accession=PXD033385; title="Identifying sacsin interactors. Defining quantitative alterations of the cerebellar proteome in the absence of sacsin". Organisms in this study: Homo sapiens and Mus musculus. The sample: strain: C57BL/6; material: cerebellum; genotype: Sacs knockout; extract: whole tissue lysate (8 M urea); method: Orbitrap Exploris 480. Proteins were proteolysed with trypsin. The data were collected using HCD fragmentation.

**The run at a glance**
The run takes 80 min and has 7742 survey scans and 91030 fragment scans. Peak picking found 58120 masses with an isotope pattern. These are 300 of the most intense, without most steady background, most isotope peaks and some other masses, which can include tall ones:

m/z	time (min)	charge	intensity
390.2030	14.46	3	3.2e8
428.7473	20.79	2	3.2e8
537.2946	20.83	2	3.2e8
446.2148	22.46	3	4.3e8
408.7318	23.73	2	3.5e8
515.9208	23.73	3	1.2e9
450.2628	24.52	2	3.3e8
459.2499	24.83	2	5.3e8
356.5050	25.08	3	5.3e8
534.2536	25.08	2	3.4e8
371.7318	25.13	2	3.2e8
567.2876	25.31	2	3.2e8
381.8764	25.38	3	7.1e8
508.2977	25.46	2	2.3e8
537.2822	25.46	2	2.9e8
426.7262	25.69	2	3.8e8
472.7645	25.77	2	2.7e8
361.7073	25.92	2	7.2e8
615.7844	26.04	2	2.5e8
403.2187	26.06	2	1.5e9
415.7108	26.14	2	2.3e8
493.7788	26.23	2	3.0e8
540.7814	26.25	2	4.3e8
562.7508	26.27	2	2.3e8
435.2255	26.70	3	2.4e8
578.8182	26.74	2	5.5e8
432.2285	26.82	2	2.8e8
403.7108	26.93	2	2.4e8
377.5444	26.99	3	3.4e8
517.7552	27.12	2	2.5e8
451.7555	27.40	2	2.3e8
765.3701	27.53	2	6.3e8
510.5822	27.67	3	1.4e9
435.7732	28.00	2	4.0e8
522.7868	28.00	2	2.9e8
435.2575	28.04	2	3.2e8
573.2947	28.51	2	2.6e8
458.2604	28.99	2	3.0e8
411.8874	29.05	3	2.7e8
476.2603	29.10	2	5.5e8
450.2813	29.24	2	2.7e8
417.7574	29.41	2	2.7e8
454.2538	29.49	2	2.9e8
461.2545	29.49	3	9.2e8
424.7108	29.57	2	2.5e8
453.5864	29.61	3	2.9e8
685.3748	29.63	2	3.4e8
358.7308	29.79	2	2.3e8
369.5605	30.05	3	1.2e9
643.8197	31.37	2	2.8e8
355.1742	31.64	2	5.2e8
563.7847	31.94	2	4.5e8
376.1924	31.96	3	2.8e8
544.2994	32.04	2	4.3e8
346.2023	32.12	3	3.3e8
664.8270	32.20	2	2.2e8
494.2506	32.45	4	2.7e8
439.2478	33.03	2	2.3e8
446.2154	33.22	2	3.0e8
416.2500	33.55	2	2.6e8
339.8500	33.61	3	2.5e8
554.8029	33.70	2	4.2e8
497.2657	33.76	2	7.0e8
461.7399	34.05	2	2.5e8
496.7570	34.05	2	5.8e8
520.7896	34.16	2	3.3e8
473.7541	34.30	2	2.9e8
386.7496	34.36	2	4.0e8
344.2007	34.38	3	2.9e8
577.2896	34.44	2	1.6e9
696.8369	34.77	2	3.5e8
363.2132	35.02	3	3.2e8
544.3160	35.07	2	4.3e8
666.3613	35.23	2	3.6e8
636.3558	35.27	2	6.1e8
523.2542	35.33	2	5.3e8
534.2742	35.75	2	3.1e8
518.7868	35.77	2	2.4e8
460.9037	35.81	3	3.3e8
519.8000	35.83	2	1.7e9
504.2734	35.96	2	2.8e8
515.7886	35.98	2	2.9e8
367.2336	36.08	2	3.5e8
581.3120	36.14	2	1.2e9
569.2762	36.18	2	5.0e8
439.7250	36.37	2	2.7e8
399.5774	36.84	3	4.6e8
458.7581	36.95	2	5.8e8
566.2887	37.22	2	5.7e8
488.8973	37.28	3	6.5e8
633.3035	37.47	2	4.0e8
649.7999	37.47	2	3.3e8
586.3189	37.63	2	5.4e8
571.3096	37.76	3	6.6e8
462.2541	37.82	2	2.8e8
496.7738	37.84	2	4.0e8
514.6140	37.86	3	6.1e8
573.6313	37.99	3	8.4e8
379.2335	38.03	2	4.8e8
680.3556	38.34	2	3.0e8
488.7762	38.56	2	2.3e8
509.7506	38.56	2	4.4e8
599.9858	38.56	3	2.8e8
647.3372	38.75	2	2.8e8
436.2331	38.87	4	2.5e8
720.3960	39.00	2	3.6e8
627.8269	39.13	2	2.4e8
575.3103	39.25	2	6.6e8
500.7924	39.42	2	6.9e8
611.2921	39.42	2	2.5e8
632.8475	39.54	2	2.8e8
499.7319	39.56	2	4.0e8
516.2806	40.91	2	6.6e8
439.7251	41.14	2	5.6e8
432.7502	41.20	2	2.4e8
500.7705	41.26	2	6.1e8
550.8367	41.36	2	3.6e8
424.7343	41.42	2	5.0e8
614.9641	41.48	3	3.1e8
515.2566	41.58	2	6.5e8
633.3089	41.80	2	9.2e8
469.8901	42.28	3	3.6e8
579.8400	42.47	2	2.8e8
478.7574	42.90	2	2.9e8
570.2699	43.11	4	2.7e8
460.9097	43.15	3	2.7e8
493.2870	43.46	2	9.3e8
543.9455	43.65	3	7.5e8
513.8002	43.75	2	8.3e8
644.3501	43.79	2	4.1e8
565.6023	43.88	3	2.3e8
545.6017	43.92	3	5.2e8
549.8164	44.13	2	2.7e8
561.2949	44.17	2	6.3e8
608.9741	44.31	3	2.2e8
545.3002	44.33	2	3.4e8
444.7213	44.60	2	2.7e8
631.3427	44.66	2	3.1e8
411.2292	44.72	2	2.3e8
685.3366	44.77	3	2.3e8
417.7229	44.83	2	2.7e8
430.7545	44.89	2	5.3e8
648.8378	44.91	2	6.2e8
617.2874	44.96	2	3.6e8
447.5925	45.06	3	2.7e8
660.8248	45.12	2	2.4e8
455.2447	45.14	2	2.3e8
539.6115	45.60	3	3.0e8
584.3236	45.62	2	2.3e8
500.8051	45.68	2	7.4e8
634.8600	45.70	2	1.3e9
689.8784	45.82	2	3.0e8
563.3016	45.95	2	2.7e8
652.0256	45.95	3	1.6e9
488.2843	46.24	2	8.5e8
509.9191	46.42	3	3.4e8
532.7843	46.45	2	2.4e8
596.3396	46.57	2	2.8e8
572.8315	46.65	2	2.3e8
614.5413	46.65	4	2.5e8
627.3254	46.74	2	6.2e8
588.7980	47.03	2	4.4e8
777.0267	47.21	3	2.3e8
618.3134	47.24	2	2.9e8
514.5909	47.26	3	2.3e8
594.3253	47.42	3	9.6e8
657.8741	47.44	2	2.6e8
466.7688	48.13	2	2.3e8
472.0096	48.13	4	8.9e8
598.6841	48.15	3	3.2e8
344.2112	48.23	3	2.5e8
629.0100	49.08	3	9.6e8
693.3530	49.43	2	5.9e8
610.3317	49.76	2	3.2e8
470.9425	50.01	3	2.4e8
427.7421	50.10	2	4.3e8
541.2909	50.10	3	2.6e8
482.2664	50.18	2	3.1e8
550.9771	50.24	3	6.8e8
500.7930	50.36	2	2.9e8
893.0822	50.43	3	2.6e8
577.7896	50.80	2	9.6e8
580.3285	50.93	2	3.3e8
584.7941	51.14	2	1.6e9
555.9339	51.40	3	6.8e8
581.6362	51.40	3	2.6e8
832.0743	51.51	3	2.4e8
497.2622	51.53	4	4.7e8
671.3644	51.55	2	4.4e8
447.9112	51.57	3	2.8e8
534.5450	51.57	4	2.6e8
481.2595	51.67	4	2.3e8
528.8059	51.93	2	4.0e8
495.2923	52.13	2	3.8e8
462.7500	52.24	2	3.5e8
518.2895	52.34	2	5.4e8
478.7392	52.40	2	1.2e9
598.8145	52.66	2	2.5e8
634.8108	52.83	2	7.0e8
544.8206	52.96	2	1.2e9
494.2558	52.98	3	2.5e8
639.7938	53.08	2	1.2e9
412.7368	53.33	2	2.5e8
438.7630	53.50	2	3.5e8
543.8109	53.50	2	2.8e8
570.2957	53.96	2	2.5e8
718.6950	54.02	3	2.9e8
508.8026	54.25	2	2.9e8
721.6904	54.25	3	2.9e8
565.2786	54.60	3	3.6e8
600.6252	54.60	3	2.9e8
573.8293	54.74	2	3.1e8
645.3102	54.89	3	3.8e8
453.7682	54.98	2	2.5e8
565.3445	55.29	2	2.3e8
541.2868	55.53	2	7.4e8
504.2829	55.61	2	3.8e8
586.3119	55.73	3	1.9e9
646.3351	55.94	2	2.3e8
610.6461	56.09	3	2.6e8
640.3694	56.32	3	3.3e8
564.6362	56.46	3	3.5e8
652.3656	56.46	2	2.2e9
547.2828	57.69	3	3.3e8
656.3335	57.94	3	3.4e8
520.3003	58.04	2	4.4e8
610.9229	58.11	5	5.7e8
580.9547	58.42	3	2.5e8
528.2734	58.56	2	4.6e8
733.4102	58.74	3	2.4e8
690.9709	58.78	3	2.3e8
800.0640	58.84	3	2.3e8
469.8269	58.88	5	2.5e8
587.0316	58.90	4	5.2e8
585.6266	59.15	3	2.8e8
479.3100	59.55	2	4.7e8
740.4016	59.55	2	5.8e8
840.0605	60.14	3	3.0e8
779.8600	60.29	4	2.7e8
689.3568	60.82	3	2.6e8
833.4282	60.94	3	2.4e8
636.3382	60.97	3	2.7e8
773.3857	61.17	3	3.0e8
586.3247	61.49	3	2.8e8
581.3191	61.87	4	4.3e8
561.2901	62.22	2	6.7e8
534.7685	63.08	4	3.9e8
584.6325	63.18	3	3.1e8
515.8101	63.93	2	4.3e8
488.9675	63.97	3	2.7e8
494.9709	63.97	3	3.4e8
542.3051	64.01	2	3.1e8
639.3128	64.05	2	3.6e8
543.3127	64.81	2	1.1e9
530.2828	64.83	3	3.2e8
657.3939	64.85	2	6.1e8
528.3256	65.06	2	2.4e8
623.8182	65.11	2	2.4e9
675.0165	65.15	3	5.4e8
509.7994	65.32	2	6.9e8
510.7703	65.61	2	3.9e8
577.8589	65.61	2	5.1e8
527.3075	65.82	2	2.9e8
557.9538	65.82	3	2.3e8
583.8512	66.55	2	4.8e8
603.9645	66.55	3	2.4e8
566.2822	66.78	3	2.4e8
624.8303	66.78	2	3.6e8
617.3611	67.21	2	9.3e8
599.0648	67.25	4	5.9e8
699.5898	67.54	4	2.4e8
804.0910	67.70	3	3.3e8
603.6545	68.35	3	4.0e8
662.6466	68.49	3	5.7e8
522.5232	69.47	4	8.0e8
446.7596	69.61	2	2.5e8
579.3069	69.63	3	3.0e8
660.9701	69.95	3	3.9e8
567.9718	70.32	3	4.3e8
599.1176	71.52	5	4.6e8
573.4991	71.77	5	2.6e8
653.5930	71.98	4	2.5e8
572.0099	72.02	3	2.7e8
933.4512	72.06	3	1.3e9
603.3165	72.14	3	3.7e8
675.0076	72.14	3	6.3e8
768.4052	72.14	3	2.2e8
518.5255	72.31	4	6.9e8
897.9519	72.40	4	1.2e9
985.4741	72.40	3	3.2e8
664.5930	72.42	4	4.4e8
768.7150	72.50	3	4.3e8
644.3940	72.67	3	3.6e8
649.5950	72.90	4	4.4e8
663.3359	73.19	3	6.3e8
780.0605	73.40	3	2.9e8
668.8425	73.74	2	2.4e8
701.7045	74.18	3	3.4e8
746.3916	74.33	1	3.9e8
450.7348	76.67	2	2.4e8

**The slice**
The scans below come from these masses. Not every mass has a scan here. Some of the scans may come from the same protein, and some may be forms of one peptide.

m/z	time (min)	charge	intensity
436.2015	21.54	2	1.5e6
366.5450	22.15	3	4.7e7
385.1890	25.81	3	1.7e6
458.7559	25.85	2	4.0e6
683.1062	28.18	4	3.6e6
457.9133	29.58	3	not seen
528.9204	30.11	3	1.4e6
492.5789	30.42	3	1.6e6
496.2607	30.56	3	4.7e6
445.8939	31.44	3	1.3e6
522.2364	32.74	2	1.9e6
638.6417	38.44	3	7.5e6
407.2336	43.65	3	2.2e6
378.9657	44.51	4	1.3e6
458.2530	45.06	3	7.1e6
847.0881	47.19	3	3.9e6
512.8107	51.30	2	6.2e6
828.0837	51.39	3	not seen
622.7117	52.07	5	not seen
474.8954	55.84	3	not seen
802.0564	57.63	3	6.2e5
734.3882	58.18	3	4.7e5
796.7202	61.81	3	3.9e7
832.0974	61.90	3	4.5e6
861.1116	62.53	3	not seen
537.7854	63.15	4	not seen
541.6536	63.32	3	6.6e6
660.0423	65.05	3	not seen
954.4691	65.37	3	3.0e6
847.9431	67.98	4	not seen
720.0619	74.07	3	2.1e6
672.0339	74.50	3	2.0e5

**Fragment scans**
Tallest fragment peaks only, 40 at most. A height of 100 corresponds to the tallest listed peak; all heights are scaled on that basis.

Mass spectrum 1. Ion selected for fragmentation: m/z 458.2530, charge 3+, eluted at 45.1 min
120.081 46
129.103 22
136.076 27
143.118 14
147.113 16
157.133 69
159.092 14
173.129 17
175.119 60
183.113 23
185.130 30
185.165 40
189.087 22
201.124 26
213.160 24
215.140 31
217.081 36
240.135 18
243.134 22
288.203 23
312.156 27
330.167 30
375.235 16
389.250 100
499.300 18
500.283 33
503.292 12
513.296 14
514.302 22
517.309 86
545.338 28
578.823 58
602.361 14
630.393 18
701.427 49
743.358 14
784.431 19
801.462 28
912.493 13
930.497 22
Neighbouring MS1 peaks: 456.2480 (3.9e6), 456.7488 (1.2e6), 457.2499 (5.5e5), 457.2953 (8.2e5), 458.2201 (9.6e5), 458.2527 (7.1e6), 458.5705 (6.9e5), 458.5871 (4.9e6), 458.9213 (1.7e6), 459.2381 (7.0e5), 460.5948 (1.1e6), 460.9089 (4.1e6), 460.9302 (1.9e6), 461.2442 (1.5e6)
Suggested sequence: ISELEGNLQTLR
Estimated confidence: 99%
Alternatives: none close
From: Neurabin-2 (Ppp1r9b, Q6R891)
Fragment annotation: 389.250 = y3; 517.309 = y4; 175.119 = y1; 217.081 = internal SE; 500.283 = y4-17; 215.140 = internal TL; 330.167 = b3; 801.462 = y7; 312.156 = b3-18; 201.124 = b2; 288.203 = y2; 183.113 = b2-18; 243.134 = internal EL; 189.087 = internal SE-28; 930.497 = y8; 784.431 = y7-17; 630.393 = y5; 499.300 = y4-18; 173.129 = a2; 743.358 = b7; 513.296 = y9-18^2+; 912.493 = y8-18

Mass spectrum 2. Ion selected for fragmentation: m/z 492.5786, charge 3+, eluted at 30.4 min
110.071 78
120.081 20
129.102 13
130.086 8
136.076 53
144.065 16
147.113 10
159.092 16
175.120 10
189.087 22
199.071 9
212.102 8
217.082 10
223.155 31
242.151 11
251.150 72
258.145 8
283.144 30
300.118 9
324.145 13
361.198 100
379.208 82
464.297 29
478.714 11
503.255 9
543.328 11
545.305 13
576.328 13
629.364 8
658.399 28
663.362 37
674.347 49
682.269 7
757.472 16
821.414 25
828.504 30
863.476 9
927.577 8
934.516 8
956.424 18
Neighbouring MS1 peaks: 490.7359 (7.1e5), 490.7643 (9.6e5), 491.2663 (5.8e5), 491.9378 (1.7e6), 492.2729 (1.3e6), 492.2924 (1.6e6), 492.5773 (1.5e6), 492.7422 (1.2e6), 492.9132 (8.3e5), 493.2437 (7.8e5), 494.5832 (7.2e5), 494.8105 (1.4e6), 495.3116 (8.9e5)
Suggested sequence: WHSMASLSC[Carbamidomethyl]IRK
Estimated confidence: 99%
Alternatives: none close
From: Glutamate receptor ionotropic, delta-2 (Grid2, Q61625)
Fragment annotation: 110.071 = immonium H; 663.362 = y5; 159.092 = immonium W; 576.328 = y4; 129.102 = y1-18; 324.145 = b2; 147.113 = y1; 863.476 = y7; 934.516 = y8; 130.086 = y1-17; 682.269 = b6-18
Likely also present: DTTASAVAVGLRQGK/3 at m/z 491.94, with 217.082 = b2; 658.399 = y6; 757.472 = y7; 828.504 = y8; 927.577 = y9

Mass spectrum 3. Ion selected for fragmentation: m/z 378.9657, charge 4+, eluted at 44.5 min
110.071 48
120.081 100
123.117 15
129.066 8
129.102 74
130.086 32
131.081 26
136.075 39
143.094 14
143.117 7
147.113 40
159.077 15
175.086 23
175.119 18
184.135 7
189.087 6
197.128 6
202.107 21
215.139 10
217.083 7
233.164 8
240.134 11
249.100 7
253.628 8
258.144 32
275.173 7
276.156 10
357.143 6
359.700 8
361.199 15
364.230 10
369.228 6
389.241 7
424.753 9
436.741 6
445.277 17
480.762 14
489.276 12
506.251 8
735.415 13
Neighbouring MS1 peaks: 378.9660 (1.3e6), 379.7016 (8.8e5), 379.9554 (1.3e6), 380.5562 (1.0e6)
Suggested sequence: KVQLEHLEFLEK
Estimated confidence: 99%
Alternatives: none close
From: 1-phosphatidylinositol 4,5-bisphosphate phosphodiesterase (Plcb4, Q91UZ1)
Fragment annotation: 120.081 = immonium F; 129.102 = y1-18; 110.071 = immonium H; 147.113 = y1; 130.086 = y1-17; 258.144 = y2-18; 480.762 = b8-17^2+; 735.415 = b6; 489.276 = b8^2+; 276.156 = y2; 424.753 = b7^2+; 359.700 = b6-17^2+; 389.241 = y3

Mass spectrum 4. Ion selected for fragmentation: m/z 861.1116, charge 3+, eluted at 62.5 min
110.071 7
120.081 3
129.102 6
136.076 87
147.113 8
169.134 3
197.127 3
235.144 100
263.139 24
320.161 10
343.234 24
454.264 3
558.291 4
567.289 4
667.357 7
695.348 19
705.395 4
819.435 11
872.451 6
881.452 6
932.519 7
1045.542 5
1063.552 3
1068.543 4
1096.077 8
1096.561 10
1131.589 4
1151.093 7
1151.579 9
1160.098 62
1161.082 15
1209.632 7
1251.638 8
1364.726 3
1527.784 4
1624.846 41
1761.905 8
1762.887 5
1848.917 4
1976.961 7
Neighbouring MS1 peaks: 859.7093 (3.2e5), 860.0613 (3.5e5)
Suggested sequence: YVGATTNIHPYLSTMINYAQPVK
Estimated confidence: 99%
Alternatives: none close
From: 1-phosphatidylinositol 4,5-bisphosphate phosphodiesterase (Plcb4, Q91UZ1)
Fragment annotation: 235.144 = a2; 136.076 = immonium Y; 1160.098 = y21^2+; 1624.846 = y14; 263.139 = b2; 343.234 = y3; 819.435 = y7; 320.161 = b3; 1151.579 = y21-17^2+; 1761.905 = y15; 147.113 = y1; 1096.077 = y19^2+; 1251.638 = y11; 1209.632 = y22^2+; 110.071 = immonium H; 1151.093 = y21-18^2+; 932.519 = y8; 129.102 = y1-18; 872.451 = y15-18^2+; 881.452 = y15^2+; 1045.542 = y18^2+; 1762.887 = b16; 1131.589 = y20^2+; 1527.784 = y13; 705.395 = y6; 169.134 = internal PV-28; 454.264 = y4-17; 1364.726 = y12; 197.127 = internal PV; 1063.552 = y9

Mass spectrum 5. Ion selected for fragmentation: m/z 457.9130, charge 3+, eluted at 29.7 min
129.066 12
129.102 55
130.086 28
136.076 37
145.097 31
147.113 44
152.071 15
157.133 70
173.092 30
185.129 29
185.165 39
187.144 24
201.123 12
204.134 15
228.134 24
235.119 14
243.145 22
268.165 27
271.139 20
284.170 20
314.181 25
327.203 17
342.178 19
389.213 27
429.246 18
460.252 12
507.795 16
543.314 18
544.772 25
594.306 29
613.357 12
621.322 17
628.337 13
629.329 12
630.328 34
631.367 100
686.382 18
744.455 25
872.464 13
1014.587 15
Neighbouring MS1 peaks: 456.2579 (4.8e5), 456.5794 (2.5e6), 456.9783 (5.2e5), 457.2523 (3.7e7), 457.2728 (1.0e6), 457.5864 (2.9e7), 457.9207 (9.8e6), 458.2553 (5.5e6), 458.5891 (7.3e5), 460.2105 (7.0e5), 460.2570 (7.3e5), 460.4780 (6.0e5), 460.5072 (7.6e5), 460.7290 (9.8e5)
Suggested sequence: ALVSEWKEPQGK
Estimated confidence: 99%
Alternatives: none close
From: DNA damage-binding protein 1 (Ddb1, Q3U1J4)
Fragment annotation: 157.133 = a2; 129.102 = y1-18; 147.113 = y1; 185.129 = b2; 594.306 = y10^2+; 130.086 = y1-17; 544.772 = y9^2+; 314.181 = y3-18; 429.246 = y4; 686.382 = y6; 204.134 = y2; 872.464 = y7

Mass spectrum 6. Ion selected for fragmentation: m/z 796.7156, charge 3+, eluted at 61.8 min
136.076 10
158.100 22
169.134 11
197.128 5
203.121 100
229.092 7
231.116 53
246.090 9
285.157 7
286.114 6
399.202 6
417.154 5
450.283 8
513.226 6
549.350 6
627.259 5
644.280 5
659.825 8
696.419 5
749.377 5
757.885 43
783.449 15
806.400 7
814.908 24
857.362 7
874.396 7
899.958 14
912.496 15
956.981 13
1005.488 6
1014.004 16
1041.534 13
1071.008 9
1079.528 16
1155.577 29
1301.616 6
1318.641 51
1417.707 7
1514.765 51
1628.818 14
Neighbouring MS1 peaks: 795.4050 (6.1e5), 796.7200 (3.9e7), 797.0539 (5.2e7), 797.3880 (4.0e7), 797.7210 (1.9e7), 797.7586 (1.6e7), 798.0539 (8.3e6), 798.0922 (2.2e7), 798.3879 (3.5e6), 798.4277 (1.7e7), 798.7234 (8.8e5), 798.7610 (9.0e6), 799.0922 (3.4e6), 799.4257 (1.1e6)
Suggested sequence: MVMNNGLNPVYNEESFVFRK
Estimated confidence: 90%
Alternatives: none close
From: 1-phosphatidylinositol 4,5-bisphosphate phosphodiesterase (Plcb4, Q91UZ1)
Fragment annotation: 203.121 = a2; 231.116 = b2; 1318.641 = y10; 1514.765 = y12; 757.885 = y12^2+; 1155.577 = y9; 814.908 = y13^2+; 1079.528 = y18^2+; 1014.004 = y17^2+; 783.449 = y6; 912.496 = y7; 1628.818 = y13; 899.958 = y15^2+; 1041.534 = y8; 956.981 = y16^2+; 169.134 = internal PV-28; 136.076 = immonium Y; 246.090 = internal MN; 1071.008 = y18-17^2+; 450.283 = y3; 659.825 = y10^2+; 874.396 = b8; 229.092 = internal NN; 1417.707 = y11; 285.157 = internal NGL; 857.362 = b8-17; 806.400 = y13-17^2+; 1005.488 = y17-17^2+; 1301.616 = y10-17; 399.202 = internal NNGL; 286.114 = internal NNG; 549.350 = y4; 749.377 = y12-17^2+; 417.154 = internal MNNG; 197.128 = internal PV; 696.419 = y5

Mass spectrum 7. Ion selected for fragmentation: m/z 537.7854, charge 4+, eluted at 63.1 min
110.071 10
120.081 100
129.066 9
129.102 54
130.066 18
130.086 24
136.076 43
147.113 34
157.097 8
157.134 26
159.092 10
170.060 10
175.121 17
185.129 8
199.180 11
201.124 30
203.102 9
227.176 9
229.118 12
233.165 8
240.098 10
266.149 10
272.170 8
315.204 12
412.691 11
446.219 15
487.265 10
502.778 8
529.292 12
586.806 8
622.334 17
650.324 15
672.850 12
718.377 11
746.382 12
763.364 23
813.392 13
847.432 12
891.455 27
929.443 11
Suggested sequence: TTPSVVAFTADGERLVGMPAK with an M+1 precursor
Estimated confidence: 90%
Alternatives: none close
From: Stress-70 protein, mitochondrial (Hspa9, P38647)
Fragment annotation: 120.081 = immonium F; 129.102 = y1-18; 147.113 = y1; 201.124 = y2-17; 130.086 = y1-17; 622.334 = y12^2+; 315.204 = y3; 672.850 = y13^2+; 746.382 = y14^2+; 529.292 = y10^2+; 203.102 = b2; 586.806 = y11^2+

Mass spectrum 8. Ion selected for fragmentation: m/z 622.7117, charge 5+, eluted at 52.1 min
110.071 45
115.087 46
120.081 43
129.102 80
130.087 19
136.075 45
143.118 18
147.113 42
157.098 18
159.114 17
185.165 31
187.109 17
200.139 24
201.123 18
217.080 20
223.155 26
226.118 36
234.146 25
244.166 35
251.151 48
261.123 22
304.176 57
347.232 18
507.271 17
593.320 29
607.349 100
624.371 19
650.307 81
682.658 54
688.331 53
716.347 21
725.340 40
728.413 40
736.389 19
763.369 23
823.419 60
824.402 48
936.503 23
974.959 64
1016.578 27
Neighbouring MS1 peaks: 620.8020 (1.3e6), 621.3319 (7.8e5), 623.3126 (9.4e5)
Suggested sequence: HLANATTDLMKLDHEEEPQLSEPYLSK
Estimated confidence: 90%
Alternatives: none close
From: Ganglioside-induced differentiation-associated protein 1-like 1 (Gdap1l1, Q8VE33)
Fragment annotation: 607.349 = y5; 650.307 = b17^3+; 129.102 = y1-18; 974.959 = b17^2+; 823.419 = y7; 304.176 = y5^2+; 682.658 = b18^3+; 824.402 = b8; 251.151 = b2; 110.071 = immonium H; 136.075 = immonium Y; 147.113 = y1; 725.340 = b19^3+; 226.118 = internal PQ; 223.155 = a2; 234.146 = y2; 936.503 = y8; 261.123 = internal PY; 217.080 = internal TD; 130.087 = y1-17; 736.389 = y6; 201.123 = internal LS; 347.232 = y3; 507.271 = b5

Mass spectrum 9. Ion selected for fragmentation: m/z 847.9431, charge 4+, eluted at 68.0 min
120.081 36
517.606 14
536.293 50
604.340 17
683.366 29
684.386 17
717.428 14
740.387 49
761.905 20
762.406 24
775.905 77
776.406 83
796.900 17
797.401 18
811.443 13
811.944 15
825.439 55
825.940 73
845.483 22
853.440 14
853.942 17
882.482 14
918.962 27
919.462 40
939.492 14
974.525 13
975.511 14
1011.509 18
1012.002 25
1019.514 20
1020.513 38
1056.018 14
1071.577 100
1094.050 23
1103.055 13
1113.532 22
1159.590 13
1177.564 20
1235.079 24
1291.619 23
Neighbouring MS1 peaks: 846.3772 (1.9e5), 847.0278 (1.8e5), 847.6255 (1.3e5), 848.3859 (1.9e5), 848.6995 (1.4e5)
Suggested sequence: QALEQISDFRNTHITTTTFIPEQIQTLSR
Estimated confidence: 90%
Alternatives: none close
From: Glutamate receptor ionotropic, delta-2 (Grid2, Q61625)
Fragment annotation: 1071.577 = y9; 536.293 = y9^2+; 919.462 = b16-18^2+; 1020.513 = b18-18^2+; 120.081 = immonium F; 683.366 = b6; 1094.050 = b19-18^2+; 845.483 = y7; 604.340 = y5; 717.428 = y6; 1103.055 = b19^2+; 974.525 = y8; 1159.590 = b20^2+

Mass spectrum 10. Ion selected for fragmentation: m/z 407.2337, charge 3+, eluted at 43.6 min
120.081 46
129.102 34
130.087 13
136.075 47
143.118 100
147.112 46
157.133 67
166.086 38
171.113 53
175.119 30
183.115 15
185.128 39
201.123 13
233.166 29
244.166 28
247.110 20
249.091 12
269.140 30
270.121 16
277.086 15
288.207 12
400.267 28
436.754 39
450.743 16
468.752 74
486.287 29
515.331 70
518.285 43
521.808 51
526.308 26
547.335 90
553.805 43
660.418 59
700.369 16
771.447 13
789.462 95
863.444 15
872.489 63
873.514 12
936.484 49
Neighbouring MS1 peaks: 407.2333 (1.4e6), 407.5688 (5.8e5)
Suggested sequence: IAVM[Oxidation]ELFRPK
Estimated confidence: 99%
Alternatives: none close
From: DNA damage-binding protein 1 (Ddb1, Q3U1J4)
Fragment annotation: 143.118 = internal AV-28; 789.462 = y6; 547.335 = y4; 468.752 = y7^2+; 157.133 = a2; 660.418 = y5; 171.113 = internal AV; 521.808 = y9-64^2+; 147.112 = y1; 120.081 = immonium F; 518.285 = y8^2+; 553.805 = y9^2+; 436.754 = y7-64^2+; 185.128 = b2; 129.102 = y1-18; 486.287 = y8-64^2+; 244.166 = y2; 400.267 = y3; 247.110 = internal VM[Oxidation]; 277.086 = internal M[Oxidation]E; 771.447 = y6-18; 130.087 = y1-17; 249.091 = internal M[Oxidation]E-28

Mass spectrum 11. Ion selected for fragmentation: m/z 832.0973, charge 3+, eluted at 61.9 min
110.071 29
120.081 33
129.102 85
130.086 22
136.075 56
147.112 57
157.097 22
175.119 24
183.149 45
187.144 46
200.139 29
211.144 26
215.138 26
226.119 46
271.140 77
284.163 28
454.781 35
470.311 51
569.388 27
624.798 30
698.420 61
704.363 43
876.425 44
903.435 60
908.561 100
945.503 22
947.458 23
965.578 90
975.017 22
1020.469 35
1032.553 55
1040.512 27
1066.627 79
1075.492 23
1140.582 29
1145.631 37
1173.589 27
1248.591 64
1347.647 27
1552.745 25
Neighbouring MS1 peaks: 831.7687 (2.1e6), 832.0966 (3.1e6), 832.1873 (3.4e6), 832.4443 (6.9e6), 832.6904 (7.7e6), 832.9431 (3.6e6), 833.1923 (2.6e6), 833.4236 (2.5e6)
Suggested sequence: TNGLRTDFDLDVISLKEEGLEK with an M+2 precursor
Estimated confidence: 60%
Alternatives: none of these (40%)
From: Glutamate receptor ionotropic, kainate 2 (Grik2, P39087), if the peptide is right
Fragment annotation: 129.102 = y1-18; 1248.591 = b11; 147.112 = y1; 1032.553 = y9; 1145.631 = y10; 1020.469 = b9; 120.081 = immonium F; 624.798 = b11^2+; 1173.589 = b21^2+; 1347.647 = b12; 130.086 = y1-17

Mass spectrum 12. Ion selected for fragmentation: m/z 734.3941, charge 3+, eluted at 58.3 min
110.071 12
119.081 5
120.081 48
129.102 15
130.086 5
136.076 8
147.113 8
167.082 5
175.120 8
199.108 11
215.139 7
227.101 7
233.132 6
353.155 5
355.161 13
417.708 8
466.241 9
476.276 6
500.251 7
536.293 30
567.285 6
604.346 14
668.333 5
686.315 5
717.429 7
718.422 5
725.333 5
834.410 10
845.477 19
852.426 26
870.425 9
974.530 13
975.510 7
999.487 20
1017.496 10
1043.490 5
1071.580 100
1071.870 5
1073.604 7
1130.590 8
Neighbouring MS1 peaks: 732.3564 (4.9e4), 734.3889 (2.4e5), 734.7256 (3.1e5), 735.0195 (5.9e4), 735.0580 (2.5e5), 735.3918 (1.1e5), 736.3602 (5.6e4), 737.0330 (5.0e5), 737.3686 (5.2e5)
Against scan 9, this peptide measures about 1187.58 Da lighter. The peaks in common include that scan's y5, y6, y7, y8, y9 and y9^2+.
Suggested sequence: NTHITTTTFIPEQIQTLSR
Estimated confidence: 90%
Alternatives: none close
From: Glutamate receptor ionotropic, delta-2 (Grid2, Q61625)
Fragment annotation: 1071.580 = y9; 120.081 = immonium F; 536.293 = y9^2+; 852.426 = b8-18; 999.487 = b9-18; 845.477 = y7; 604.346 = y5; 974.530 = y8; 355.161 = internal PEQ; 110.071 = immonium H; 199.108 = internal PE-28; 1017.496 = b9; 870.425 = b8; 466.241 = b4; 1130.590 = b10; 175.120 = y1; 500.251 = b9-18^2+; 227.101 = internal PE; 717.429 = y6; 215.139 = internal IT; 567.285 = b5; 476.276 = y4; 353.155 = b3; 668.333 = b6

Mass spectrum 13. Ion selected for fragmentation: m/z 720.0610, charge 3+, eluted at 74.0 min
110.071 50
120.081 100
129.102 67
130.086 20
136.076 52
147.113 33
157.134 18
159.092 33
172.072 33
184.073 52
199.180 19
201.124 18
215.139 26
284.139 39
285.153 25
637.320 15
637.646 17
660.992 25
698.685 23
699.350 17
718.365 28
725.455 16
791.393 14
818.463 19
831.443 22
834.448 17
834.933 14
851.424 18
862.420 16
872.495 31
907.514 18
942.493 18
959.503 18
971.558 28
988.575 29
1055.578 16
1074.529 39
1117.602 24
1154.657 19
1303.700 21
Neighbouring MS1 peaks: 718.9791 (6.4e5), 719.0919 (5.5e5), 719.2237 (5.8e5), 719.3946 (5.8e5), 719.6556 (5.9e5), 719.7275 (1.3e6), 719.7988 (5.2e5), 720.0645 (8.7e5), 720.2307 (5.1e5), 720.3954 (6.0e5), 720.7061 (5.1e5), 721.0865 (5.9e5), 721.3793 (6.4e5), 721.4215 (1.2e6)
Suggested sequence: KILGELAM[Oxidation]VLDQIEAELEK
Estimated confidence: 90%
Alternatives: none close
From: Ganglioside-induced differentiation-associated protein 1-like 1 (Gdap1l1, Q8VE33)
Fragment annotation: 129.102 = y1-18; 1074.529 = y9; 147.113 = y1; 872.495 = b8; 971.558 = b9; 718.365 = y6; 831.443 = y7; 130.086 = y1-17; 959.503 = y8; 725.455 = b7

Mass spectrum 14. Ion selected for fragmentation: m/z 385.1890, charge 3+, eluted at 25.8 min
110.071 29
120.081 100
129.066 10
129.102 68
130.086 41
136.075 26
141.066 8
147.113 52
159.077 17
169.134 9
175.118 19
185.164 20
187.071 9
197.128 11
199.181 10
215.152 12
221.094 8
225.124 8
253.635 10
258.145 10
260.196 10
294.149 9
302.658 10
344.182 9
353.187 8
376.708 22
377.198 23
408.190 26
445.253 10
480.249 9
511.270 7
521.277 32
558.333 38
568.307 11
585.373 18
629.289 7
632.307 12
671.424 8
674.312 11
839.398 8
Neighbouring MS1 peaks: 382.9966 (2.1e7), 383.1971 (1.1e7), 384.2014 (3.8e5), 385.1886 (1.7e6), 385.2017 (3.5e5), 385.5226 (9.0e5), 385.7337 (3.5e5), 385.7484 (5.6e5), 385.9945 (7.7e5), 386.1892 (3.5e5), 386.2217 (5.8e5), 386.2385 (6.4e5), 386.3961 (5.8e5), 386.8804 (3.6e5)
Suggested sequence: KGEFET[Dehydrated]GFEK
Estimated confidence: 25%
Alternatives: KGEFE[Dehydrated]TGFEK (10%); none of these (65%)
The doubt is over which residue is modified.
From: Eukaryotic peptide chain release factor GTP-binding subunit ERF3A (Gspt1, Q8R050) (or a close relative), if the peptide is right
Fragment annotation (best match): 120.081 = immonium F; 129.102 = y1-18; 147.113 = y1; 130.086 = y1-17; 674.312 = b6; 258.145 = y2-18; 480.249 = y4; 839.398 = y7

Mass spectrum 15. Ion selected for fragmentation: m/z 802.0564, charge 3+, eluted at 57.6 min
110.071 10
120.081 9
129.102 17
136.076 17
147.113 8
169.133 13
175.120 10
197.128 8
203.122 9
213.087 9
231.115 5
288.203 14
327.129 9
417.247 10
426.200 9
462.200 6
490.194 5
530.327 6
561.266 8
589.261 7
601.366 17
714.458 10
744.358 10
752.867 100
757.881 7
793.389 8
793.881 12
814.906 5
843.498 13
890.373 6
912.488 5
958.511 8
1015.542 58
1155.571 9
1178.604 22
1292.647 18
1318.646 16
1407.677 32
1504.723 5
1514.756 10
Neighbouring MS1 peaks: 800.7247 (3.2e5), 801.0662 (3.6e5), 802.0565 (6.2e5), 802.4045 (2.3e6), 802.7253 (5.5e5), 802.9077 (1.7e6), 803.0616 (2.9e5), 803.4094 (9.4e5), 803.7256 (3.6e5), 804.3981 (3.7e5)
Relative to scan 6, this peptide measures about 16.02 Da heavier. Shared peaks include that scan's b2, y7, y9, y10, y12, y12^2+ and y13^2+.
Suggested sequence: MVM[Oxidation]NNGLNPVYNEESFVFRK
Estimated confidence: 85%
Alternatives: none of these (15%)
From: 1-phosphatidylinositol 4,5-bisphosphate phosphodiesterase (Plcb4, Q91UZ1)
Fragment annotation: 129.102 = y1-18; 136.076 = immonium Y; 1318.646 = y10; 1514.756 = y12; 203.122 = a2; 120.081 = immonium F; 1155.571 = y9; 147.113 = y1; 757.881 = y12^2+; 890.373 = b8; 231.115 = b2; 814.906 = y13^2+; 912.488 = y7

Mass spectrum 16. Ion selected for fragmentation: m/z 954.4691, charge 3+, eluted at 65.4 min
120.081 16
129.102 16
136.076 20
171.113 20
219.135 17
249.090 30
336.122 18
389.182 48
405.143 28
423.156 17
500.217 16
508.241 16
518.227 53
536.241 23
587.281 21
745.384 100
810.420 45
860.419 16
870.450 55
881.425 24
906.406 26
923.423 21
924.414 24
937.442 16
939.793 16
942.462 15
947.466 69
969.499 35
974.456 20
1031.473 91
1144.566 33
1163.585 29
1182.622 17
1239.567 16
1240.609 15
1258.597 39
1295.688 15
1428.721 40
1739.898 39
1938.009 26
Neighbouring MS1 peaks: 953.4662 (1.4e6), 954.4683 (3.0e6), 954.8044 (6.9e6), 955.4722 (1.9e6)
Suggested sequence: TM[Oxidation]SSIPYQPTPTLGLNLGNDPDRGTSI
Estimated confidence: 99%
Alternatives: none close
From: Glutamate receptor ionotropic, delta-2 (Grid2, Q61625)
Fragment annotation: 745.384 = y7; 1031.473 = y10; 870.450 = y17^2+; 518.227 = b5-18; 389.182 = internal PYQ; 1428.721 = y14; 1739.898 = y17; 1258.597 = y12; 969.499 = y19^2+; 1144.566 = y11; 249.090 = b2; 1163.585 = y22^2+; 405.143 = b4-18; 1938.009 = y19; 906.406 = b8-18; 924.414 = b8; 536.241 = b5; 587.281 = internal PYQPT; 974.456 = y9; 136.076 = immonium Y; 171.113 = internal LG; 336.122 = b3; 423.156 = b4; 219.135 = y2; 508.241 = a5; 860.419 = y8; 1240.609 = y12-18

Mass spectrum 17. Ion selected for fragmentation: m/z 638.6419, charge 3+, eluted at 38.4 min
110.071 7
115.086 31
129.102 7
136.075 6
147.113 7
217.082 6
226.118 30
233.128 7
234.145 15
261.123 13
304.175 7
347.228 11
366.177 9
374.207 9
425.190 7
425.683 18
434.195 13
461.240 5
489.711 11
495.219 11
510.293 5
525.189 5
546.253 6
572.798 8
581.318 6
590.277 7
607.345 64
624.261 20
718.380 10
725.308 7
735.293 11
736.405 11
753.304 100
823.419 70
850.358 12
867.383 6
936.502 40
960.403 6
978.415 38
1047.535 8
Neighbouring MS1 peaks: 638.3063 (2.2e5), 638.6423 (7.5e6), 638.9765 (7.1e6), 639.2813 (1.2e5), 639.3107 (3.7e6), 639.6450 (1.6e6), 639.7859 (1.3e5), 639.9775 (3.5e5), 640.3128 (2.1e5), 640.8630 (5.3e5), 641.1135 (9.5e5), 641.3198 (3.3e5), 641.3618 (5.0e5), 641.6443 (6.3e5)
Relative to scan 8, this peptide measures about 1195.62 Da lighter. Recurring here: scan 8's y1, y2, y3, y5, y5^2+, y7 and y8.
Suggested sequence: LDHEEEPQLSEPYLSK
Estimated confidence: 99%
Alternatives: none close
From: Ganglioside-induced differentiation-associated protein 1-like 1 (Gdap1l1, Q8VE33)
Fragment annotation: 753.304 = b6; 823.419 = y7; 607.345 = y5; 936.502 = y8; 978.415 = b8; 226.118 = internal PQ; 624.261 = b5; 425.683 = b7^2+; 234.145 = y2; 261.123 = internal PY; 850.358 = b7; 489.711 = b8^2+; 347.228 = y3; 495.219 = b4; 735.293 = b6-18; 718.380 = y6-18; 366.177 = b3; 374.207 = internal PYL; 1047.535 = y9-17; 572.798 = y10-17^2+; 233.128 = internal PY-28; 147.113 = y1; 725.308 = a6; 129.102 = y1-18; 110.071 = immonium H; 304.175 = y5^2+; 960.403 = b8-18; 136.075 = immonium Y; 217.082 = internal SE; 546.253 = b9^2+; 525.189 = internal HEEE; 510.293 = y4; 461.240 = internal PYLS

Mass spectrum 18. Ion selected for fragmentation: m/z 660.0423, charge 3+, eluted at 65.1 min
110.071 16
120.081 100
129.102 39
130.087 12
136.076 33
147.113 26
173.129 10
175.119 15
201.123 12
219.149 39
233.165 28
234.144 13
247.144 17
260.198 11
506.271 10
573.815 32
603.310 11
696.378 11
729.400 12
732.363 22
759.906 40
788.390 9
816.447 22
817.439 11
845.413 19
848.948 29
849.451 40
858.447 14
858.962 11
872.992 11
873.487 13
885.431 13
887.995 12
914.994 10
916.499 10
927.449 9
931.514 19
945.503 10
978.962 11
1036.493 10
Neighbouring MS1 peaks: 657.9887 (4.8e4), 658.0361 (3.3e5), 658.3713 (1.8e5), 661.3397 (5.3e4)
Suggested sequence: RRLSEVIYEPFQLLSK
Estimated confidence: 90%
Alternatives: none close
From: Testis-expressed protein 2 (Tex2, Q6ZPJ0)
Fragment annotation: 120.081 = immonium F; 759.906 = b12^2+; 129.102 = y1-18; 136.076 = immonium Y; 573.815 = b9^2+; 147.113 = y1; 816.447 = b13^2+; 873.487 = b14^2+ 13C; 234.144 = y2; 130.087 = y1-17; 872.992 = b14^2+; 916.499 = b15^2+

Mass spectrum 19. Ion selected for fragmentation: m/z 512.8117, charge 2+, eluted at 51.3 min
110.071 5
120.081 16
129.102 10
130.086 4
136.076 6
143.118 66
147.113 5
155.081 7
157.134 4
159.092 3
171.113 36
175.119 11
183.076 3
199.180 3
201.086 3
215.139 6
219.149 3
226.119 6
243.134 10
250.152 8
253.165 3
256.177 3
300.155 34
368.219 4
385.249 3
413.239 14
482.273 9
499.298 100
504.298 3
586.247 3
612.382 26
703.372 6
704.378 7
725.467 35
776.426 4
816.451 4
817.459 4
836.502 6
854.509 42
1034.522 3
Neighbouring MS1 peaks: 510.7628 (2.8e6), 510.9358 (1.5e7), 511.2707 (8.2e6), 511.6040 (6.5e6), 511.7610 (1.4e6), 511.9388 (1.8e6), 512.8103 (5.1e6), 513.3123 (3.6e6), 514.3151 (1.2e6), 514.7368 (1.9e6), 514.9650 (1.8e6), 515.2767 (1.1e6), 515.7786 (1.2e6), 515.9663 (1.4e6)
Suggested sequence: GIELIPQVR
Estimated confidence: 99%
Alternatives: none close
From: 1-phosphatidylinositol 4,5-bisphosphate phosphodiesterase (Plcb4, Q91UZ1)
Fragment annotation: 499.298 = y4; 143.118 = a2; 854.509 = y7; 171.113 = b2; 725.467 = y6; 300.155 = b3; 612.382 = y5; 413.239 = b4; 175.119 = y1; 243.134 = internal IE; 482.273 = y4-17; 250.152 = y4^2+; 215.139 = internal IE-28; 226.119 = internal PQ; 836.502 = y7-18; 504.298 = parent-17^2+; 256.177 = y2-18

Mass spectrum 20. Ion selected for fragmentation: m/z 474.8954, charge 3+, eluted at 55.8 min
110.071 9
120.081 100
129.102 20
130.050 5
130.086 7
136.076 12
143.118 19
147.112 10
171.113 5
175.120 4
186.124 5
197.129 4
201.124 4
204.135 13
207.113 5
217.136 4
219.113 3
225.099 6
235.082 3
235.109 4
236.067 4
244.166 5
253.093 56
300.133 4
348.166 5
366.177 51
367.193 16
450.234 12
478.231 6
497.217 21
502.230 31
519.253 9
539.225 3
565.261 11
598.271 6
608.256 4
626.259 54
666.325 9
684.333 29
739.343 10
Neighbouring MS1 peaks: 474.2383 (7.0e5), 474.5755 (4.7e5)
Suggested sequence: DHIMEIFST[Dehydrated]YGK
Estimated confidence: 85%
Alternatives: DHIMEIFS[Dehydrated]TYGK (5%)
The doubt is over which residue is modified.
From: RNA-binding protein with serine-rich domain 1 (Rnps1, Q99M28)
Fragment annotation (best match): 120.081 = immonium F; 253.093 = b2; 626.259 = b5; 366.177 = b3; 684.333 = y6; 497.217 = b4; 129.102 = y1-18; 367.193 = y3; 204.135 = y2; 136.076 = immonium Y; 450.234 = y4; 147.112 = y1; 739.343 = b6; 666.325 = y6-18; 110.071 = immonium H; 519.253 = y5-18; 130.086 = y1-17; 225.099 = a2; 207.113 = internal FS-28; 348.166 = b3-18; 186.124 = y2-18; 235.109 = internal FS; 235.082 = b2-18

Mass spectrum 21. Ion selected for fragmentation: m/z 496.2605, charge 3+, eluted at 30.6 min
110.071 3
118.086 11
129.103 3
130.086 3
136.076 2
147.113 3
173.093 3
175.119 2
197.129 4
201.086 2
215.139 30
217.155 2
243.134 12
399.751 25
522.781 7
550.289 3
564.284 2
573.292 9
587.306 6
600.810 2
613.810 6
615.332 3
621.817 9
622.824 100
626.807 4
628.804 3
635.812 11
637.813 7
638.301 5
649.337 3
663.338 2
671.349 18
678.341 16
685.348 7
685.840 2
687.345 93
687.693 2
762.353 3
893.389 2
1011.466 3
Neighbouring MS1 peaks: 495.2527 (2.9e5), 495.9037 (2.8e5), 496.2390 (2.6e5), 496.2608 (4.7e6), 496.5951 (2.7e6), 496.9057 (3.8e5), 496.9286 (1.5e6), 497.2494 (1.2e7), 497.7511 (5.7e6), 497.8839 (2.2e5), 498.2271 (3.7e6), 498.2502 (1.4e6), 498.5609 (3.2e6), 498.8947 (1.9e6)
Suggested sequence: LEAEMDRRPATVV
Estimated confidence: 99%
Alternatives: none close
From: 1-phosphatidylinositol 4,5-bisphosphate phosphodiesterase (Plcb4, Q91UZ1)
Fragment annotation: 622.824 = y11^2+; 687.345 = y12^2+; 215.139 = a2; 399.751 = y7^2+; 678.341 = y12-18^2+; 243.134 = b2; 635.812 = b11^2+; 118.086 = y1; 522.781 = y9^2+; 685.348 = b12^2+; 587.306 = y10^2+; 626.807 = b11-18^2+; 173.093 = internal AT; 217.155 = y2; 201.086 = internal EA

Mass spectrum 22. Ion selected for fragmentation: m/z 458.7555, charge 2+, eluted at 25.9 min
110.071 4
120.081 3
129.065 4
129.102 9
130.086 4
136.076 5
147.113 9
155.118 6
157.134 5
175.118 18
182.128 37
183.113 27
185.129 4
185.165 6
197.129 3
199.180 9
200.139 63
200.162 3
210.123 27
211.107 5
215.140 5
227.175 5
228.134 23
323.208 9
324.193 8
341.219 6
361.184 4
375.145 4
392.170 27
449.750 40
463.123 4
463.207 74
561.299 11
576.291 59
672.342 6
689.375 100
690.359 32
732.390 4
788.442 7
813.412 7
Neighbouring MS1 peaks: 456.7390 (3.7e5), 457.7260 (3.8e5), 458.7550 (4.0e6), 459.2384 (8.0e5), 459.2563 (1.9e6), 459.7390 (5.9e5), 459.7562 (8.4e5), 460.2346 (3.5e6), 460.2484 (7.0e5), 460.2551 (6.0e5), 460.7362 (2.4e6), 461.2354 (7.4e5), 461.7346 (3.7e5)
Suggested sequence: QVLLAGC[Carbamidomethyl]R
Estimated confidence: 99%
Alternatives: none close
From: 1-phosphatidylinositol 4,5-bisphosphate phosphodiesterase (Plcb4, Q91UZ1)
Fragment annotation: 689.375 = y6; 463.207 = y4; 200.139 = a2; 576.291 = y5; 449.750 = parent-18^2+; 210.123 = b2-18; 392.170 = y3; 228.134 = b2; 175.118 = y1; 199.180 = internal LL-28; 323.208 = b3-18; 324.193 = b3-17; 788.442 = y7; 672.342 = y6-17; 341.219 = b3; 211.107 = b2-17; 157.134 = internal LA-28; 227.175 = internal LL; 375.145 = y3-17; 129.065 = internal AG; 185.129 = internal LA

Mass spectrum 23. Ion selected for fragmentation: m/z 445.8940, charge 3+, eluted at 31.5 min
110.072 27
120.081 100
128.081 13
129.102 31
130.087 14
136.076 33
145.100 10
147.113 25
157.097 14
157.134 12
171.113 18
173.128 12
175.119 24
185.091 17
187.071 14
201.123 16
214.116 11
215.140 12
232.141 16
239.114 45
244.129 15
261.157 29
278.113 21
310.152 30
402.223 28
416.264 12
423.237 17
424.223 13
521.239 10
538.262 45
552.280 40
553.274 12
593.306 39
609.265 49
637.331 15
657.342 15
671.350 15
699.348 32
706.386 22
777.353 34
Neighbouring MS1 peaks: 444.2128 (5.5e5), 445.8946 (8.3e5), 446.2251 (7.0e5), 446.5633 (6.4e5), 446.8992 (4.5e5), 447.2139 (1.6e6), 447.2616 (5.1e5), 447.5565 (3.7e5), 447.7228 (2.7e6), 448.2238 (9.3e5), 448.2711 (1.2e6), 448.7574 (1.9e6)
Suggested sequence: THAIEFVNYNK
Estimated confidence: 99%
Alternatives: none close
From: 1-phosphatidylinositol 4,5-bisphosphate phosphodiesterase (Plcb4, Q91UZ1)
Fragment annotation: 120.081 = immonium F; 538.262 = y4; 239.114 = b2; 552.280 = b5; 136.076 = immonium Y; 699.348 = b6; 129.102 = y1-18; 310.152 = b3; 261.157 = y2; 110.072 = immonium H; 147.113 = y1; 278.113 = internal NY; 423.237 = b4; 637.331 = y5; 244.129 = y2-17; 671.350 = a6; 130.087 = y1-17; 424.223 = y3; 521.239 = y4-17

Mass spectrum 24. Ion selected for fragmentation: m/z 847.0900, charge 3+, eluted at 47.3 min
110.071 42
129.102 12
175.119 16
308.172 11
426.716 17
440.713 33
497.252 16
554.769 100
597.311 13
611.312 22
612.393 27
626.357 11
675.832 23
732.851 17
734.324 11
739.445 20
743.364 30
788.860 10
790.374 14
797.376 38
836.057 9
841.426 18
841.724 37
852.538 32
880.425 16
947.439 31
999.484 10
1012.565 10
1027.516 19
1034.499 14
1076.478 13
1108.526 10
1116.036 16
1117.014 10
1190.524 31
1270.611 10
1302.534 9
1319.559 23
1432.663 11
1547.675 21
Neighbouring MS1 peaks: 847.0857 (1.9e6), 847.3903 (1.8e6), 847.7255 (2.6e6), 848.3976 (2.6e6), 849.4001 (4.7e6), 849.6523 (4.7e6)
Suggested sequence: LRNIELIC[Carbamidomethyl]QENEGENDPVLQR
Estimated confidence: 90%
Alternatives: none close
From: Microtubule-associated protein RP/EB family member 1 (Mapre1, Q61166)
Fragment annotation: 852.538 = b7; 612.393 = y5; 739.445 = b6; 1027.516 = y9; 841.426 = parent-17^3+; 175.119 = y1; 626.357 = b5; 1012.565 = b8; 1270.611 = y11

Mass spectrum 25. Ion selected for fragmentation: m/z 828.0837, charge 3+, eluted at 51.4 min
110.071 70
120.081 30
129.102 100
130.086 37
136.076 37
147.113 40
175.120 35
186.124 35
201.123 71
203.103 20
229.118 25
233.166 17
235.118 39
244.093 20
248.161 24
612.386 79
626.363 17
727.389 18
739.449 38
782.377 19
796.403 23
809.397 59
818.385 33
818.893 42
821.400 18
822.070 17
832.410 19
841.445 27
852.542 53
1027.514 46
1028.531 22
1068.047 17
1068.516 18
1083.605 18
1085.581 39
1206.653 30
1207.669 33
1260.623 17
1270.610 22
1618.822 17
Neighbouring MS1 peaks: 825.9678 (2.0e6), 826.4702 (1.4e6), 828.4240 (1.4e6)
Relative to scan 24, the neutral mass is about 57.02 Da lighter. Recurring here: scan 24's b5, b6, b7, y1, y5, y9 and y11.
Suggested sequence: LRNIELICQENEGENDPVLQR
Estimated confidence: 90%
Alternatives: none close
From: Microtubule-associated protein RP/EB family member 1 (Mapre1, Q61166)
Fragment annotation: 612.386 = y5; 852.542 = b7; 1027.514 = y9; 739.449 = b6; 175.120 = y1; 841.445 = y7; 1270.610 = y11; 1083.605 = b9; 821.400 = b14^2+; 626.363 = b5; 822.070 = parent-18^3+

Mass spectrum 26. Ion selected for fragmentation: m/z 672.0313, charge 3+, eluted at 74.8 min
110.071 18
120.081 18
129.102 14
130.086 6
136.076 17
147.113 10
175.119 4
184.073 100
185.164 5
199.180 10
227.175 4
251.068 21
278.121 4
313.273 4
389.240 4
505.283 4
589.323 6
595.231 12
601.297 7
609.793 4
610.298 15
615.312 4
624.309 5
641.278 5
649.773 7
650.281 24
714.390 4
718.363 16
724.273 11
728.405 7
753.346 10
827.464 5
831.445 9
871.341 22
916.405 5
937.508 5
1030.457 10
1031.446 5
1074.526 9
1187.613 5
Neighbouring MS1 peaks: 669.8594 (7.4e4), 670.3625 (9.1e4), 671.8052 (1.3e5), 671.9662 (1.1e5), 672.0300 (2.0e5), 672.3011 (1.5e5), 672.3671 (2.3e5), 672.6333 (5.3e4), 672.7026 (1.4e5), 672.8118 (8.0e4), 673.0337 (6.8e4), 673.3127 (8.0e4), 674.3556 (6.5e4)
Against scan 13, the neutral mass is about 144.09 Da lighter. Recurring here: that scan's y1, y6, y7 and y9. Moved by the same mass: scan 13's b8 to 728.405 (b7 here), b9 to 827.464 (b8 here).
Suggested sequence: ILGELAMVLDQIEAELEK
Estimated confidence: 99%
Alternatives: none close
From: Ganglioside-induced differentiation-associated protein 1-like 1 (Gdap1l1, Q8VE33)
Fragment annotation: 718.363 = y6; 129.102 = y1-18; 199.180 = a2; 147.113 = y1; 831.445 = y7; 1074.526 = y9; 728.405 = b7; 589.323 = y5; 130.086 = y1-17; 1187.613 = y10; 827.464 = b8; 227.175 = b2; 389.240 = y3

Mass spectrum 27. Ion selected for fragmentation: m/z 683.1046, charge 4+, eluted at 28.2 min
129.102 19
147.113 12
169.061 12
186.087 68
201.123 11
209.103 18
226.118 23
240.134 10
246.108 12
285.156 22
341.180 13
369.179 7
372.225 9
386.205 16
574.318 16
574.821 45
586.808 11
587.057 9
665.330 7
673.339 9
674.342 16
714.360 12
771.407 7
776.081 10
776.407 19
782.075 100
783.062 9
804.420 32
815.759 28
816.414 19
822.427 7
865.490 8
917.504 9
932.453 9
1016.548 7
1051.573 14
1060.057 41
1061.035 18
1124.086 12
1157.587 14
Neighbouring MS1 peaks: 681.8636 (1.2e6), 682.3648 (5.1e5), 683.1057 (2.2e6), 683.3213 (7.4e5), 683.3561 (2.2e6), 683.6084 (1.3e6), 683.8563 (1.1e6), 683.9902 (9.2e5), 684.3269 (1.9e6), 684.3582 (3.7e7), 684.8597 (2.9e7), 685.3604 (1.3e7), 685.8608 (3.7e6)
Suggested sequence: ANVTPQSSSELRPTTTAALGSGQEAKK
Estimated confidence: 90%
Alternatives: none close
From: 1-phosphatidylinositol 4,5-bisphosphate phosphodiesterase (Plcb4, Q91UZ1)
Fragment annotation: 782.075 = y23^3+; 186.087 = b2; 1060.057 = y21^2+; 804.420 = y8; 815.759 = y24^3+; 226.118 = internal PQ; 285.156 = b3; 129.102 = y1-18; 386.205 = b4; 169.061 = b2-17; 147.113 = y1; 1124.086 = y22^2+; 201.123 = internal VT; 917.504 = y9; 1016.548 = y20^2+; 369.179 = b4-17

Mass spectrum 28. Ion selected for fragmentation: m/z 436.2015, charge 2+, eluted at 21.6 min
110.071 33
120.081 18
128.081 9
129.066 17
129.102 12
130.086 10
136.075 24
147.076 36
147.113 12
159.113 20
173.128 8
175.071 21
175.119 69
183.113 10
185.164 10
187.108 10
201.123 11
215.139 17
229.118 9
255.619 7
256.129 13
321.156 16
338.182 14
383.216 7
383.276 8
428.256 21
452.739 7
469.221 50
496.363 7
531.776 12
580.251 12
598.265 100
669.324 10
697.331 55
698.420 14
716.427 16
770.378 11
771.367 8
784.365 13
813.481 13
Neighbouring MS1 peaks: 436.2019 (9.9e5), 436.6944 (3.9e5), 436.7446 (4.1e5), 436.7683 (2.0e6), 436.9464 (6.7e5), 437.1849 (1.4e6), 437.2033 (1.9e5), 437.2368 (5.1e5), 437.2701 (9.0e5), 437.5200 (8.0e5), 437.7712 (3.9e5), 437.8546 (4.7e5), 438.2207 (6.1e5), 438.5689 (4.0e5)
Suggested sequence: SSVEMYR
Estimated confidence: 99%
Alternatives: none close
From: 1-phosphatidylinositol 4,5-bisphosphate phosphodiesterase (Plcb4, Q91UZ1) (or a close relative)
Fragment annotation: 598.265 = y4; 175.119 = y1; 697.331 = y5; 469.221 = y3; 147.076 = a2; 136.075 = immonium Y; 175.071 = b2; 159.113 = internal SV-28; 321.156 = y2-17; 338.182 = y2; 784.365 = y6; 256.129 = b3-18; 580.251 = y4-18; 201.123 = internal VE-28; 187.108 = internal SV; 229.118 = internal VE

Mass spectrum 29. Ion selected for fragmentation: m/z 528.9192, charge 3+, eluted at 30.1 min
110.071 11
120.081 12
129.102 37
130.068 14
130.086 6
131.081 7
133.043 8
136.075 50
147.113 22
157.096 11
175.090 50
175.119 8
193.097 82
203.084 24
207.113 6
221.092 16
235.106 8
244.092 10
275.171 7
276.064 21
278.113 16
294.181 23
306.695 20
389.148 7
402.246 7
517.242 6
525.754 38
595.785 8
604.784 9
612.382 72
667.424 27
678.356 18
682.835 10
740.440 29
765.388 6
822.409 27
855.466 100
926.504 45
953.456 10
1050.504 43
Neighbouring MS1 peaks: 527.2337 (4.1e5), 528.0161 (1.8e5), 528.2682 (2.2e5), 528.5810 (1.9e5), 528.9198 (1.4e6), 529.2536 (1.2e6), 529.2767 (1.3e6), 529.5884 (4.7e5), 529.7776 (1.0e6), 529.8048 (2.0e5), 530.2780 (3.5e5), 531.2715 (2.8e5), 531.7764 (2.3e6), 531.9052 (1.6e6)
Suggested sequence: GYGVGTPMGSPYRDK
Estimated confidence: 99%
Alternatives: none close
From: Glutamate receptor ionotropic, kainate 2 (Grik2, P39087)
Fragment annotation: 193.097 = a2; 136.075 = immonium Y; 1050.504 = y9; 525.754 = y9^2+; 129.102 = y1-18; 822.409 = y7; 203.084 = b2-18; 147.113 = y1; 678.356 = y5; 278.113 = b3; 221.092 = b2; 157.096 = internal GV; 953.456 = y8; 682.835 = y13^2+; 604.784 = y11^2+; 595.785 = y11-18^2+; 765.388 = y6; 517.242 = b6-18; 130.086 = y1-17

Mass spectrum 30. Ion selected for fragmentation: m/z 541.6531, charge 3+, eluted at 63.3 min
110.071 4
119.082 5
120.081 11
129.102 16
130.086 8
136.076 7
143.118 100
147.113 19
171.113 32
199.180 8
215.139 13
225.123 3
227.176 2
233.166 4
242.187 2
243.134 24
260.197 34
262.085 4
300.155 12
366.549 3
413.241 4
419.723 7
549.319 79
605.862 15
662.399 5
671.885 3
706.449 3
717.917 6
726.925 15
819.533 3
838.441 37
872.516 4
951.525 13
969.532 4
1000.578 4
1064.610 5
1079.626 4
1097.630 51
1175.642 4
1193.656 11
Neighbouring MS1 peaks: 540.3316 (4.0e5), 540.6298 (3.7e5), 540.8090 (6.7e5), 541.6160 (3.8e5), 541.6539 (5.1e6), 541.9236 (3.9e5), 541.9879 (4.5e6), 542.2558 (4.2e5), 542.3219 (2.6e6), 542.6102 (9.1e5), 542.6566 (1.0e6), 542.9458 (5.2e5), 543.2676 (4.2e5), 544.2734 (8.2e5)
Relative to scan 19, this peptide measures about 598.33 Da heavier. Shared peaks include scan 19's b2, b3 and b4. Moved by the same mass, divided by the ion's charge: that scan's y4 to 1097.630 (y9 here), y4^2+ to 549.319 (y9^2+ here).
Suggested sequence: GIELIPQVRIEDLK
Estimated confidence: 99%
Alternatives: none close
From: 1-phosphatidylinositol 4,5-bisphosphate phosphodiesterase (Plcb4, Q91UZ1)
Fragment annotation: 143.118 = a2; 549.319 = y9^2+; 1097.630 = y9; 260.197 = y2; 171.113 = b2; 243.134 = internal IE; 147.113 = y1; 129.102 = y1-18; 726.925 = y12^2+; 605.862 = y10^2+; 215.139 = internal IE-28; 300.155 = b3; 130.086 = y1-17; 199.180 = internal LI-28; 717.917 = y12-18^2+; 662.399 = y11^2+; 1079.626 = y9-18; 1000.578 = y8; 413.241 = b4; 872.516 = y7; 225.123 = internal IE-18; 242.187 = y2-18; 227.176 = internal LI

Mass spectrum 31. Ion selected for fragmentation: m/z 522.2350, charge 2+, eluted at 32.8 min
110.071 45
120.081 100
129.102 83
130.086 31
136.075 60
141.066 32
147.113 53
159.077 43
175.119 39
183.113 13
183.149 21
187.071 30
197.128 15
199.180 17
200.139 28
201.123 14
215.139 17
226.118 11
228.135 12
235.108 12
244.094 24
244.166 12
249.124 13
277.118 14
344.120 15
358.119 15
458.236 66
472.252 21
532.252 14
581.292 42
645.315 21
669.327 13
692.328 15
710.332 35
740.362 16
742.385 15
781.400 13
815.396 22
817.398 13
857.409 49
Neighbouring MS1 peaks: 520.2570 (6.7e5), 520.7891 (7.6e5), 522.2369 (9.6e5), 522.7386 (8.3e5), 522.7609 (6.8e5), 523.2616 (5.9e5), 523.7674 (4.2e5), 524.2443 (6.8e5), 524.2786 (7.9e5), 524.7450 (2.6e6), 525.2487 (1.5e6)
Suggested sequence: GEFETGFEK
Estimated confidence: 98%
Alternatives: none close
From: Eukaryotic peptide chain release factor GTP-binding subunit ERF3A (Gspt1, Q8R050) (or a close relative)
Fragment annotation: 120.081 = immonium F; 129.102 = y1-18; 147.113 = y1; 857.409 = y7; 159.077 = a2; 581.292 = y5; 710.332 = y6; 130.086 = y1-17; 187.071 = b2; 692.328 = y6-18

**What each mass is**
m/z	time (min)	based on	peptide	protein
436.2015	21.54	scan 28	SSVEMYR	Plcb4 (or a close relative)
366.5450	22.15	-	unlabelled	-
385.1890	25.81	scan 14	KGEFET[Dehydrated]GFEK (only a guess)	Gspt1 (or a close relative), if the peptide is right
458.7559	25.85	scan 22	QVLLAGC[Carbamidomethyl]R	Plcb4
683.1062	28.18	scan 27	ANVTPQSSSELRPTTTAALGSGQEAKK	Plcb4
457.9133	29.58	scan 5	ALVSEWKEPQGK	Ddb1
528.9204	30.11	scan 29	GYGVGTPMGSPYRDK	Grik2
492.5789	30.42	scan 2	WHSMASLSC[Carbamidomethyl]IRK	Grid2
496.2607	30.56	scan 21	LEAEMDRRPATVV	Plcb4
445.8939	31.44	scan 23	THAIEFVNYNK	Plcb4
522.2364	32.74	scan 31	GEFETGFEK	Gspt1 (or a close relative)
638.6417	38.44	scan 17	LDHEEEPQLSEPYLSK	Gdap1l1
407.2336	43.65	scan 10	IAVM[Oxidation]ELFRPK	Ddb1
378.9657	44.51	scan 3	KVQLEHLEFLEK	Plcb4
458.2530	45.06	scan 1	ISELEGNLQTLR	Ppp1r9b
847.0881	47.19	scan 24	LRNIELIC[Carbamidomethyl]QENEGENDPVLQR	Mapre1
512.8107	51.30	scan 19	GIELIPQVR	Plcb4
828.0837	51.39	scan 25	LRNIELICQENEGENDPVLQR	Mapre1
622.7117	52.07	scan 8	HLANATTDLMKLDHEEEPQLSEPYLSK	Gdap1l1
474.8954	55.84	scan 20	DHIMEIFST[Dehydrated]YGK (site uncertain)	Rnps1
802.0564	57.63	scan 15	MVM[Oxidation]NNGLNPVYNEESFVFRK	Plcb4
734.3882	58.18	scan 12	NTHITTTTFIPEQIQTLSR	Grid2
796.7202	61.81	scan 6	MVMNNGLNPVYNEESFVFRK	Plcb4
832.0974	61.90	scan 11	TNGLRTDFDLDVISLKEEGLEK with an M+2 precursor (uncertain)	Grik2, if the peptide is right
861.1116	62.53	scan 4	YVGATTNIHPYLSTMINYAQPVK	Plcb4
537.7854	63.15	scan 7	TTPSVVAFTADGERLVGMPAK with an M+1 precursor	Hspa9
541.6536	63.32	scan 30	GIELIPQVRIEDLK	Plcb4
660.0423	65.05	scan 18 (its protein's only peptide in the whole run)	RRLSEVIYEPFQLLSK	Tex2 (rests on one peptide)
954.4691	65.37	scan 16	TM[Oxidation]SSIPYQPTPTLGLNLGNDPDRGTSI	Grid2
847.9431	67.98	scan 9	QALEQISDFRNTHITTTTFIPEQIQTLSR	Grid2
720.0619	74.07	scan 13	KILGELAM[Oxidation]VLDQIEAELEK	Gdap1l1
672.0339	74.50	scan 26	ILGELAMVLDQIEAELEK	Gdap1l1

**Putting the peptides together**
- Scans 2, 9, 12 and 16: 4 peptides of Glutamate receptor ionotropic, delta-2 (Grid2, Q61625). These scans cover residues 347-358, 914-942 and 981-1007 of its 1007 residues.
- Scans 3, 4, 6, 15, 19, 21, 22, 23, 27, 28 and 30: 10 peptides of 1-phosphatidylinositol 4,5-bisphosphate phosphodiesterase (Plcb4, Q91UZ1). These scans cover residues 341-355, 554-576, 606-616, 742-761, 883-923, 1138-1149 and 1163-1175 of its 1175 residues. 1 of the peptides could also come from a close relative.
- Scans 5 and 10: 2 peptides of DNA damage-binding protein 1 (Ddb1, Q3U1J4). These scans cover residues 61-70 and 485-496 of its 1140 residues.
- Scans 8, 13, 17 and 26: 4 peptides of Ganglioside-induced differentiation-associated protein 1-like 1 (Gdap1l1, Q8VE33). These scans cover residues 187-213 and 232-250 of its 370 residues.